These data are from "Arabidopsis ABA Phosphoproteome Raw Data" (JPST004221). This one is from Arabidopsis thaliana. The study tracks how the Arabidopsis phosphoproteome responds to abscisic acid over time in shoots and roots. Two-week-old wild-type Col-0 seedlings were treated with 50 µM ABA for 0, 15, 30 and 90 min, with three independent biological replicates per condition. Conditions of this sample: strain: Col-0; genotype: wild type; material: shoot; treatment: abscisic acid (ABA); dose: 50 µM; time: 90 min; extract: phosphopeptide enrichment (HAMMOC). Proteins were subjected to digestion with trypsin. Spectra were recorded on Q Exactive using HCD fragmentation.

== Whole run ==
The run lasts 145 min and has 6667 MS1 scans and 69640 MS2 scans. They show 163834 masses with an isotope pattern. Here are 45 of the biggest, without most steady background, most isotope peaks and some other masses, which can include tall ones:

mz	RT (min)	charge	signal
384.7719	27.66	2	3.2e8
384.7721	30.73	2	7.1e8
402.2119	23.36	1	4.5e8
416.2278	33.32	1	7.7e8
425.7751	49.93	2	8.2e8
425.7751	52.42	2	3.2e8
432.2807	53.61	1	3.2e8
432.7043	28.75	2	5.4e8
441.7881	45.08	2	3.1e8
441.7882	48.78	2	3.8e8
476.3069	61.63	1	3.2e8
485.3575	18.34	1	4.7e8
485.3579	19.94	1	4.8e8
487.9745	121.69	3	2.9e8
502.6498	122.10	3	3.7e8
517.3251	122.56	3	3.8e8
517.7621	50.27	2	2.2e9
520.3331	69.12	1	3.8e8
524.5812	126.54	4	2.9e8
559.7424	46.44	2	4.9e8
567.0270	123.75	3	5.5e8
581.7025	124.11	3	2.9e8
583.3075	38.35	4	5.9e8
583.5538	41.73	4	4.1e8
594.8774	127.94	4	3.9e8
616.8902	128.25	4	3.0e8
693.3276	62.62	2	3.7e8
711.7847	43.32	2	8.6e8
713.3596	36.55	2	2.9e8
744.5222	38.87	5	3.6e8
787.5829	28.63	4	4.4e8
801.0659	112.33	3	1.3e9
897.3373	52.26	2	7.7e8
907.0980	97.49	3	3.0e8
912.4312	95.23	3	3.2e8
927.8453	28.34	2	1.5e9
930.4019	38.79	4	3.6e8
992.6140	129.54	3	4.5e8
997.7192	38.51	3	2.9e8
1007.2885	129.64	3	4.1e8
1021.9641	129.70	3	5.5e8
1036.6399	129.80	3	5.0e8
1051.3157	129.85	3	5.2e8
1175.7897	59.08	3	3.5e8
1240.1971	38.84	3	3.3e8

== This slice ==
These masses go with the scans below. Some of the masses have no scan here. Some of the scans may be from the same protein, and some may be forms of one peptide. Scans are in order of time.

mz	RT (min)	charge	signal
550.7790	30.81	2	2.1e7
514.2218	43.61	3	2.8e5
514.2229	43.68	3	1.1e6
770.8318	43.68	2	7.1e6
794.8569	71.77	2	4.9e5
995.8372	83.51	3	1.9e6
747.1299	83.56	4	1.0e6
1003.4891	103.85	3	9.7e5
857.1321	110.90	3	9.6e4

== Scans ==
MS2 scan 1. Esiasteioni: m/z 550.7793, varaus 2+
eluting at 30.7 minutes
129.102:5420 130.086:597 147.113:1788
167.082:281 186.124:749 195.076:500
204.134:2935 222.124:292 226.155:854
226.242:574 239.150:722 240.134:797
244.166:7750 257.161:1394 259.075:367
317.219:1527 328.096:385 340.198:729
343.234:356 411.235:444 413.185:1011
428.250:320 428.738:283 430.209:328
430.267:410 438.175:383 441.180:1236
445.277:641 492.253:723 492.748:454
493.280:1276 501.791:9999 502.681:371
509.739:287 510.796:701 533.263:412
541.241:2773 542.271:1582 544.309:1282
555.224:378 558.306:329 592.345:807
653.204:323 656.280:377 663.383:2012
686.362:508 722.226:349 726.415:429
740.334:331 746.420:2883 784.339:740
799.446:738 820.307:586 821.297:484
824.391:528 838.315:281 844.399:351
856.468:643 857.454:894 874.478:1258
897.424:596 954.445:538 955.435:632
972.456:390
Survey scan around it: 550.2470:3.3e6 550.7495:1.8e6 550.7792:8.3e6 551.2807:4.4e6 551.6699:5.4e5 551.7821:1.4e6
Call: KQT[Phospho]AFQLGK
Assignment confidence: secure, 99%
From: Protein PLASTID TRANSCRIPTIONALLY ACTIVE 16, chloroplastic (PTAC16, Q9STF2)
Peak identities:
  129.102 y(1)-H2O
  130.086 y(1)-NH3
  147.113 y(1)
  186.124 y(2)-H2O
  204.134 y(2)
  239.150 b(2)-H2O
  240.134 b(2)-NH3
  257.161 b(2)
  317.219 y(3)
  340.198 b(3)-H3PO4
  411.235 b(4)-H3PO4
  428.250 y(4)-NH3
  428.738 b(8)-H3PO4^2
  438.175 b(3)
  445.277 y(4)
  501.791 precursor-H3PO4^2
  542.271 precursor-NH3^2
  558.306 b(5)-H3PO4
  592.345 y(5)
  656.280 b(5)
  663.383 y(6)
  686.362 b(6)-H3PO4
  746.420 y(7)-H3PO4
  784.339 b(6)
  799.446 b(7)-H3PO4
  844.399 y(7)
  856.468 b(8)-H3PO4
  874.478 y(8)-H3PO4
  897.424 b(7)
  954.445 b(8)
  955.435 y(8)-NH3
  972.456 y(8)

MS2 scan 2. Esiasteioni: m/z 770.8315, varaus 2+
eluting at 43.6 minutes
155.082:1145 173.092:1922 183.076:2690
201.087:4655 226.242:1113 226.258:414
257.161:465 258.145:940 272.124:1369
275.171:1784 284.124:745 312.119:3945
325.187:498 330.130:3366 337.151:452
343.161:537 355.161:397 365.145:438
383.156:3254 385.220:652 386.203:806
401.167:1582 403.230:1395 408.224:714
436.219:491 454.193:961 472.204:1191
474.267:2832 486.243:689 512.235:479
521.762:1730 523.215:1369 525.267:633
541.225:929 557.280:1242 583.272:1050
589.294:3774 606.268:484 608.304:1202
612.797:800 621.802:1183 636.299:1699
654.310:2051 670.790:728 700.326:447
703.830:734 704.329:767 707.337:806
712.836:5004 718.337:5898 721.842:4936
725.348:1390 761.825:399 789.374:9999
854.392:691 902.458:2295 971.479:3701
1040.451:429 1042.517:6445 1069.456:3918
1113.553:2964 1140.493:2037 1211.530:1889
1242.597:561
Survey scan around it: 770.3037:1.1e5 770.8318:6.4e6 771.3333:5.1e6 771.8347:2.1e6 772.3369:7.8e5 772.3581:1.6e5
Call: EAEAAS[Phospho]LAEDAQQK
Assignment confidence: secure, 99%
From: Protein PLASTID TRANSCRIPTIONALLY ACTIVE 16, chloroplastic (PTAC16, Q9STF2)
Peak identities:
  173.092 a(2)
  183.076 b(2)-H2O
  201.087 b(2)
  257.161 y(2)-H2O
  258.145 y(2)-NH3
  272.124 internal AEA
  275.171 y(2)
  312.119 b(3)-H2O
  330.130 b(3)
  343.161 internal AEAA
  383.156 b(4)-H2O
  385.220 y(3)-H2O
  386.203 y(3)-NH3
  401.167 b(4)
  403.230 y(3)
  454.193 b(5)-H2O
  472.204 b(5)
  474.267 y(4)
  486.243 y(9)-H3PO4^2
  521.762 y(10)-H3PO4^2
  541.225 b(6)-H3PO4
  557.280 y(11)-H3PO4^2
  589.294 y(5)
  606.268 y(11)^2
  621.802 y(12)-H3PO4^2
  654.310 b(7)-H3PO4
  670.790 y(12)^2
  700.326 y(6)-H2O
  718.337 y(6)
  721.842 precursor-H3PO4^2
  725.348 b(8)-H3PO4
  761.825 precursor-H2O^2
  789.374 y(7)
  854.392 b(9)-H3PO4
  902.458 y(8)
  971.479 y(9)-H3PO4
  1040.451 b(11)-H3PO4
  1042.517 y(10)-H3PO4
  1069.456 y(9)
  1113.553 y(11)-H3PO4
  1140.493 y(10)
  1211.530 y(11)
  1242.597 y(12)-H3PO4

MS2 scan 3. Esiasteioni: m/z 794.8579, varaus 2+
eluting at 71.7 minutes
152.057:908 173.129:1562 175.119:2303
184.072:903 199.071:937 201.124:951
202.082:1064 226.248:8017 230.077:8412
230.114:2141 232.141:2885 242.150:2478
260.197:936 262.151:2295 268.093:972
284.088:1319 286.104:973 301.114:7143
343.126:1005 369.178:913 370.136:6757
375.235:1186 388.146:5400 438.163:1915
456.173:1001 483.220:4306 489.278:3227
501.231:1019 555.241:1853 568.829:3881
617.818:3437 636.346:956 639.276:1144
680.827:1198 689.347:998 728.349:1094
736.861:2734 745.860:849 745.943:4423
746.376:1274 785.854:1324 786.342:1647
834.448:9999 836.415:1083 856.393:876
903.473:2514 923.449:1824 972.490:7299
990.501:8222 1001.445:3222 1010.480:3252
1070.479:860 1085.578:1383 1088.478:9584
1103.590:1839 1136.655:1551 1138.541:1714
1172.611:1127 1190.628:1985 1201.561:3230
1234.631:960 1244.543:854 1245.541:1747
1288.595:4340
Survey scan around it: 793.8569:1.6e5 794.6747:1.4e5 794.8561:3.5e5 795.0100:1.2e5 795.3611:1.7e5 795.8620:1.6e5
Call: NDASISS[Phospho]PTFNLSR
Assignment confidence: secure, 99%
From: UPF0496 protein At3g19330 (At3g19330, Q9LT84)
Peak identities:
  173.129 internal SI-CO
  175.119 y(1)
  201.124 internal SI
  202.082 a(2)
  230.077 b(2)
  262.151 y(2)
  284.088 b(3)-NH3
  301.114 b(3)
  370.136 b(4)-H2O
  375.235 y(3)
  388.146 b(4)
  483.220 b(5)-H2O
  489.278 y(4)
  501.231 b(5)
  636.346 y(5)
  745.860 precursor-H3PO4^2
  785.854 precursor-H2O^2
  786.342 precursor-NH3^2
  834.448 y(7)
  903.473 y(8)-H3PO4
  990.501 y(9)-H3PO4
  1001.445 y(8)
  1088.478 y(9)
  1103.590 y(10)-H3PO4
  1190.628 y(11)-H3PO4
  1201.561 y(10)
  1288.595 y(11)

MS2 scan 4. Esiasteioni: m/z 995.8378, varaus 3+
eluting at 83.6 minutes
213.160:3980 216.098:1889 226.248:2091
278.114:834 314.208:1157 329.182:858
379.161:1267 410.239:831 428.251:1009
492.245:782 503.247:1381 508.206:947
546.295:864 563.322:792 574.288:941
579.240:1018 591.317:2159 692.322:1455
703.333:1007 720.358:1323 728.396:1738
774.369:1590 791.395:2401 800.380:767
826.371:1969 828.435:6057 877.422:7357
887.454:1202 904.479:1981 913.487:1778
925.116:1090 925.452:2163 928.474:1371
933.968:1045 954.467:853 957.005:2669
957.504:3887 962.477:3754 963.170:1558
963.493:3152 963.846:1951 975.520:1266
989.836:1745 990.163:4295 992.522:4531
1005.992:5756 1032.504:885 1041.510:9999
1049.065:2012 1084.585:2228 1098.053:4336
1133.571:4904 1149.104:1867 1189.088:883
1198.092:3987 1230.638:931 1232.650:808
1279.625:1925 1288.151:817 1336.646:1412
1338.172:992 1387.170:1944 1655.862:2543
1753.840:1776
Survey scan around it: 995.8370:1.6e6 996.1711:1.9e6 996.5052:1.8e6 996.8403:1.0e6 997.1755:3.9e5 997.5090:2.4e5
Call: VLTNYEAIASGLPGTSSQIEKPKS[Phospho]ETGK
Assignment confidence: favoured, 65%
Other contenders: VLTNYEAIASGLPGTSSQIEKPKSET[Phospho]GK, outside chance, 30%
The fragments leave the site open.
From: TOM1-like protein 9 (TOL9, Q8L860)
Peak identities (top candidate):
  213.160 b(2)
  216.098 internal TN
  278.114 internal NY
  314.208 b(3)
  329.182 internal LTN
  379.161 internal TNY
  410.239 b(4)-H2O
  428.251 b(4)
  492.245 internal LTNY
  503.247 y(5)-H3PO4
  508.206 internal TNYE
  563.322 a(5)
  574.288 b(5)-NH3
  591.317 b(5)
  703.333 b(6)-NH3
  720.358 b(6)
  728.396 y(7)-H3PO4
  774.369 b(7)-NH3
  791.395 b(7)
  800.380 y(14)^2
  826.371 y(7)
  828.435 y(16)-H3PO4^2
  877.422 y(16)^2
  887.454 b(8)-NH3
  904.479 b(8)
  913.487 y(18)-H3PO4^2
  925.116 y(26)^3
  925.452 y(17)-NH3^2
  933.968 y(17)^2
  954.467 y(8)
  957.005 y(19)-H3PO4^2
  957.504 b(9)-H2O
  962.477 y(18)^2
  963.170 precursor-H3PO4^3
  975.520 b(9)
  989.836 precursor-H2O^3
  990.163 precursor-NH3^3
  992.522 y(20)-H3PO4^2
  1005.992 y(19)^2
  1032.504 y(20)-H2O^2
  1041.510 y(20)^2
  1049.065 y(21)-H3PO4^2
  1084.585 y(22)-H3PO4^2
  1098.053 y(21)^2
  1133.571 y(22)^2
  1149.104 y(23)-H3PO4^2
  1189.088 y(23)-H2O^2
  1198.092 y(23)^2
  1230.638 y(24)-H3PO4^2
  1232.650 b(12)
  1279.625 y(24)^2
  1336.646 y(25)^2
  1338.172 y(26)-H3PO4^2
  1387.170 y(26)^2
  1655.862 y(16)-H3PO4
  1753.840 y(16)

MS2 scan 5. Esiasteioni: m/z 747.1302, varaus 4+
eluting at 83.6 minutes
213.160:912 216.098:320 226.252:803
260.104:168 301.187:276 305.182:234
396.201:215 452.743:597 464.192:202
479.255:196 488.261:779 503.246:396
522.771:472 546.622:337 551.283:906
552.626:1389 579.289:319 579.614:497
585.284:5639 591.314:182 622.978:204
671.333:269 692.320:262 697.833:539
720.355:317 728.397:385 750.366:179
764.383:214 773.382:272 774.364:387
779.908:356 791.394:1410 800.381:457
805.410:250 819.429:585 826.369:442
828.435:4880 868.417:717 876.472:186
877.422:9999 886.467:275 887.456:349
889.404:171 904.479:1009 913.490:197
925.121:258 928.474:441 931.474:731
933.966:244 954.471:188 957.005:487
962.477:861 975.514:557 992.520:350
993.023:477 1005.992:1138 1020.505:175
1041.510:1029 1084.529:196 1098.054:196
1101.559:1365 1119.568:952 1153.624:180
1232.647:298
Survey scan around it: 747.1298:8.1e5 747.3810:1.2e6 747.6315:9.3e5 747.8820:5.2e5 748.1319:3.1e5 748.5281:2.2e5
Call: VLTNYEAIASGLPGTSSQIEKPKS[Phospho]ETGK
Assignment confidence: probable, 95%
Other contenders: VLTNYEAIASGLPGTSSQIEKPKSET[Phospho]GK, outside chance, 5%
The fragments leave the site open.
From: TOM1-like protein 9 (TOL9, Q8L860)
Peak identities (top candidate):
  213.160 b(2)
  216.098 internal TN
  305.182 y(3)
  503.246 y(5)-H3PO4
  585.284 y(16)^3
  591.314 b(5)
  622.978 y(17)^3
  697.833 y(12)-NH3^2
  720.355 b(6)
  728.397 y(7)-H3PO4
  773.382 b(7)-H2O
  774.364 b(7)-NH3
  779.908 y(15)-H3PO4^2
  791.394 b(7)
  800.381 y(14)^2
  826.369 y(7)
  828.435 y(16)-H3PO4^2
  868.417 y(16)-H2O^2
  877.422 y(16)^2
  886.467 b(8)-H2O
  887.456 b(8)-NH3
  904.479 b(8)
  913.490 y(18)-H3PO4^2
  925.121 y(26)^3
  933.966 y(17)^2
  954.471 y(8)
  957.005 y(19)-H3PO4^2
  962.477 y(18)^2
  975.514 b(9)
  992.520 y(20)-H3PO4^2
  993.023 y(20)-H3PO4^2 isotope
  1005.992 y(19)^2
  1041.510 y(20)^2
  1098.054 y(21)^2
  1101.559 b(11)-H2O
  1119.568 b(11)
  1232.647 b(12)

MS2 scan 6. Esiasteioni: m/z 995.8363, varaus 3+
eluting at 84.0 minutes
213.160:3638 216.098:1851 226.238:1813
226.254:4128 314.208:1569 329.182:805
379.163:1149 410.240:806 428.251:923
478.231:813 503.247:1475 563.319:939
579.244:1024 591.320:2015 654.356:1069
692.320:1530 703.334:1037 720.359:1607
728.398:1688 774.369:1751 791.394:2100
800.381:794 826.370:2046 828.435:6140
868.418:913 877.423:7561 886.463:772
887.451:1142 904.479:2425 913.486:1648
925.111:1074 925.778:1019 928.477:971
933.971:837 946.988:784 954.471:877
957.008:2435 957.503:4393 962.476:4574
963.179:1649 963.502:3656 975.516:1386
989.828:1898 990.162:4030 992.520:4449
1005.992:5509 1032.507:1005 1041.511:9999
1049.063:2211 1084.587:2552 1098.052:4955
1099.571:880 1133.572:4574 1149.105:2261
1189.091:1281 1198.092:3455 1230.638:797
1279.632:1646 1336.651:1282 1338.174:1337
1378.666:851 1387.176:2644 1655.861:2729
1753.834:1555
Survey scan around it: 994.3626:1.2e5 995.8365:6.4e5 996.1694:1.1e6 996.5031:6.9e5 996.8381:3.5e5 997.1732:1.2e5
The same neutral mass as scan 5, in a different charge state and at about the same time. The peaks in common include that scan's y(14)^2, y(16)^2, y(17)^2, y(18)^2, y(19)^2, y(20)^2, y(21)^2 and y(26)^3.
Call: VLTNYEAIASGLPGTSSQIEKPKS[Phospho]ETGK
Assignment confidence: favoured, 65%
Other contenders: VLTNYEAIASGLPGTSSQIEKPKSET[Phospho]GK, outside chance, 35%
The fragments leave the site open.
From: TOM1-like protein 9 (TOL9, Q8L860)
Peak identities (top candidate):
  213.160 b(2)
  216.098 internal TN
  314.208 b(3)
  329.182 internal LTN
  379.163 internal TNY
  410.240 b(4)-H2O
  428.251 b(4)
  503.247 y(5)-H3PO4
  563.319 a(5)
  591.320 b(5)
  703.334 b(6)-NH3
  720.359 b(6)
  728.398 y(7)-H3PO4
  774.369 b(7)-NH3
  791.394 b(7)
  800.381 y(14)^2
  826.370 y(7)
  828.435 y(16)-H3PO4^2
  868.418 y(16)-H2O^2
  877.423 y(16)^2
  886.463 b(8)-H2O
  887.451 b(8)-NH3
  904.479 b(8)
  913.486 y(18)-H3PO4^2
  925.111 y(26)^3
  933.971 y(17)^2
  954.471 y(8)
  957.008 y(19)-H3PO4^2
  957.503 b(9)-H2O
  962.476 y(18)^2
  963.179 precursor-H3PO4^3
  975.516 b(9)
  989.828 precursor-H2O^3
  990.162 precursor-NH3^3
  992.520 y(20)-H3PO4^2
  1005.992 y(19)^2
  1032.507 y(20)-H2O^2
  1041.511 y(20)^2
  1049.063 y(21)-H3PO4^2
  1084.587 y(22)-H3PO4^2
  1098.052 y(21)^2
  1133.572 y(22)^2
  1149.105 y(23)-H3PO4^2
  1189.091 y(23)-H2O^2
  1198.092 y(23)^2
  1230.638 y(24)-H3PO4^2
  1279.632 y(24)^2
  1336.651 y(25)^2
  1338.174 y(26)-H3PO4^2
  1378.666 y(26)-NH3^2
  1387.176 y(26)^2
  1655.861 y(16)-H3PO4
  1753.834 y(16)

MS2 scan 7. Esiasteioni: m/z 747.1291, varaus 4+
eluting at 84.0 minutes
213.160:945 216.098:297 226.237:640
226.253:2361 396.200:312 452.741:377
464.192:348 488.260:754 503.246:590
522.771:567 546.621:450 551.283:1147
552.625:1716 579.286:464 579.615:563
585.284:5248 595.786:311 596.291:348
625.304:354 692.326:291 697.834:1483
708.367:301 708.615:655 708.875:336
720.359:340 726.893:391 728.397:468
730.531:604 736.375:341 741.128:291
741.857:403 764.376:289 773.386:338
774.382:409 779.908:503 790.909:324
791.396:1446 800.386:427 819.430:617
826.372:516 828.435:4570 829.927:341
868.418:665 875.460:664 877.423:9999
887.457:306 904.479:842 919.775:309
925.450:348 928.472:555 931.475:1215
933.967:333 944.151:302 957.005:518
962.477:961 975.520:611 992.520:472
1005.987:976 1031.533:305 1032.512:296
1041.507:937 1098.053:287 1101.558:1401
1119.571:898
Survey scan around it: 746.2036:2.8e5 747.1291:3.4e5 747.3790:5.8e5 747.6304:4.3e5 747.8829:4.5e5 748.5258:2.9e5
Same precursor as scan 5 and at about the same time. Shared peaks include that scan's y(14)^2, y(16)^2, y(16)^3, y(17)^2, y(18)^2, y(19)^2, y(20)^2 and y(21)^2.
Call: VLTNYEAIASGLPGTSSQIEKPKS[Phospho]ETGK
Assignment confidence: favoured, 65%
Other contenders: VLTNYEAIASGLPGTSSQIEKPKSET[Phospho]GK, outside chance, 20%
The fragments leave the site open.
From: TOM1-like protein 9 (TOL9, Q8L860)
Peak identities (top candidate):
  213.160 b(2)
  216.098 internal TN
  503.246 y(5)-H3PO4
  585.284 y(16)^3
  697.834 y(12)-NH3^2
  720.359 b(6)
  728.397 y(7)-H3PO4
  773.386 b(7)-H2O
  779.908 y(15)-H3PO4^2
  791.396 b(7)
  800.386 y(14)^2
  826.372 y(7)
  828.435 y(16)-H3PO4^2
  868.418 y(16)-H2O^2
  877.423 y(16)^2
  887.457 b(8)-NH3
  904.479 b(8)
  925.450 y(17)-NH3^2
  933.967 y(17)^2
  957.005 y(19)-H3PO4^2
  962.477 y(18)^2
  975.520 b(9)
  992.520 y(20)-H3PO4^2
  1005.987 y(19)^2
  1032.512 y(20)-H2O^2
  1041.507 y(20)^2
  1098.053 y(21)^2
  1101.558 b(11)-H2O
  1119.571 b(11)

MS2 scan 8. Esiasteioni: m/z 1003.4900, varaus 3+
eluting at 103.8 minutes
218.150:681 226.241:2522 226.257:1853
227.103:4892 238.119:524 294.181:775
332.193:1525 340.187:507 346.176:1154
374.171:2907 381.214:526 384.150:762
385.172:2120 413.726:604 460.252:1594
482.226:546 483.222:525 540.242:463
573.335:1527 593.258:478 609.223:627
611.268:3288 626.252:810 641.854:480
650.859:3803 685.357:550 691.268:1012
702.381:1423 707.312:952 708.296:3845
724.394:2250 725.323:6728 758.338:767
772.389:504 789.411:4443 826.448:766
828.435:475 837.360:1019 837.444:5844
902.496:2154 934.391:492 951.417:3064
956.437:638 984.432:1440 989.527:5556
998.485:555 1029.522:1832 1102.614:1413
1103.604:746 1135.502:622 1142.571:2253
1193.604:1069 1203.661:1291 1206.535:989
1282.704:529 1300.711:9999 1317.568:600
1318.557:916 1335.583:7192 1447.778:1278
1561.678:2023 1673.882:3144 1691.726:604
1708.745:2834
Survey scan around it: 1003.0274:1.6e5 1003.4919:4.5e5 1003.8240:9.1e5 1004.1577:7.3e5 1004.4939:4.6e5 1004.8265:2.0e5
Call: NAGPGNDVPEPSAEPEFPTLSLSEIQNAK
Assignment confidence: secure, 99%
From: TOM1-like protein 9 (TOL9, Q8L860)
Peak identities:
  218.150 y(2)
  227.103 internal PE
  332.193 y(3)
  346.176 internal FPT
  374.171 internal PEF
  384.150 internal PGND
  385.172 internal EPSA
  460.252 y(4)
  482.226 internal PEPSA
  483.222 internal PGNDV
  573.335 y(5)
  609.223 b(7)-NH3
  611.268 internal PEPSAE
  626.252 b(7)
  641.854 y(12)-H2O^2
  650.859 y(12)^2
  685.357 y(6)-NH3
  702.381 y(6)
  707.312 b(8)-H2O
  708.296 b(8)-NH3
  724.394 y(13)^2
  725.323 b(8)
  772.389 y(7)-NH3
  789.411 y(7)
  828.435 y(15)-H2O^2
  837.444 y(15)^2
  902.496 y(8)
  934.391 b(10)-NH3
  951.417 b(10)
  989.527 y(9)
  1029.522 y(19)^2
  1102.614 y(10)
  1135.502 b(12)
  1142.571 y(21)^2
  1203.661 y(11)
  1206.535 b(13)
  1282.704 y(12)-H2O
  1300.711 y(12)
  1317.568 b(14)-H2O
  1318.557 b(14)-NH3
  1335.583 b(14)
  1447.778 y(13)
  1561.678 b(16)
  1673.882 y(15)
  1691.726 b(17)-NH3
  1708.745 b(17)

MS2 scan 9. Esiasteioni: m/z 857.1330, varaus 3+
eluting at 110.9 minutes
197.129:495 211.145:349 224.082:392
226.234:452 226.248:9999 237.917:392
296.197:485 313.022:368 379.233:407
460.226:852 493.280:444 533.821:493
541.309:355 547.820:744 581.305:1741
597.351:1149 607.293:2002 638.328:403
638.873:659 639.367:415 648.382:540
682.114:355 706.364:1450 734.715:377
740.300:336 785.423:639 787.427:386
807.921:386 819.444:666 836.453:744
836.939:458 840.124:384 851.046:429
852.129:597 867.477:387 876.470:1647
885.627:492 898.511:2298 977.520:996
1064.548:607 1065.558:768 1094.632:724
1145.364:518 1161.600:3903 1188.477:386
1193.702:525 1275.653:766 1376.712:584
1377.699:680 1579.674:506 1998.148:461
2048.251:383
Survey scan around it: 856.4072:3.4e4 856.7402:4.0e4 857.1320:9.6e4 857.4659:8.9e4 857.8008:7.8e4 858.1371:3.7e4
Call: LPDMKSLIPVVTNPSTGLVFGNNR
Assignment confidence: secure, 99%
From: Protein PLASTID TRANSCRIPTIONALLY ACTIVE 16, chloroplastic (PTAC16, Q9STF2)
Peak identities:
  197.129 internal PV
  211.145 b(2)
  296.197 internal PVV
  460.226 y(4)
  547.820 b(10)^2
  581.305 y(11)^2
  597.351 b(11)^2
  607.293 y(5)
  638.328 y(12)^2
  638.873 b(12)-H2O^2
  639.367 b(12)-NH3^2
  706.364 y(6)
  785.423 b(7)
  819.444 y(7)
  836.453 y(16)^2
  876.470 y(8)
  898.511 b(8)
  977.520 y(9)
  1064.548 y(10)
  1065.558 y(10) isotope
  1094.632 b(10)
  1161.600 y(11)
  1193.702 b(11)
  1275.653 y(12)
  1376.712 y(13)

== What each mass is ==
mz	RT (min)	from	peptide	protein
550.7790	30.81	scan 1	KQT[Phospho]AFQLGK	PTAC16
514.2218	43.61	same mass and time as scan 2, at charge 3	EAEAAS[Phospho]LAEDAQQK	PTAC16
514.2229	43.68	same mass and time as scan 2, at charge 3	EAEAAS[Phospho]LAEDAQQK	PTAC16
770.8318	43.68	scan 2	EAEAAS[Phospho]LAEDAQQK	PTAC16
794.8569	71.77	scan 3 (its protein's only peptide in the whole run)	NDASISS[Phospho]PTFNLSR	At3g19330 (rests on one peptide)
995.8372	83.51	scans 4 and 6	VLTNYEAIASGLPGTSSQIEKPKS[Phospho]ETGK (site uncertain)	TOL9
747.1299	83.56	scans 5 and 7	VLTNYEAIASGLPGTSSQIEKPKS[Phospho]ETGK (site uncertain)	TOL9
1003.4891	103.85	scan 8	NAGPGNDVPEPSAEPEFPTLSLSEIQNAK	TOL9
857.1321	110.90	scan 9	LPDMKSLIPVVTNPSTGLVFGNNR	PTAC16

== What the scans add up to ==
- Scans 1, 2 and 9: 3 peptides of Protein PLASTID TRANSCRIPTIONALLY ACTIVE 16, chloroplastic (PTAC16, Q9STF2). These scans cover residues 32-40, 64-87 and 390-403 of its 510 residues.
- Scans 4, 5, 6, 7 and 8: 2 peptides of TOM1-like protein 9 (TOL9, Q8L860). These scans cover residues 165-193 and 259-286 of its 675 residues.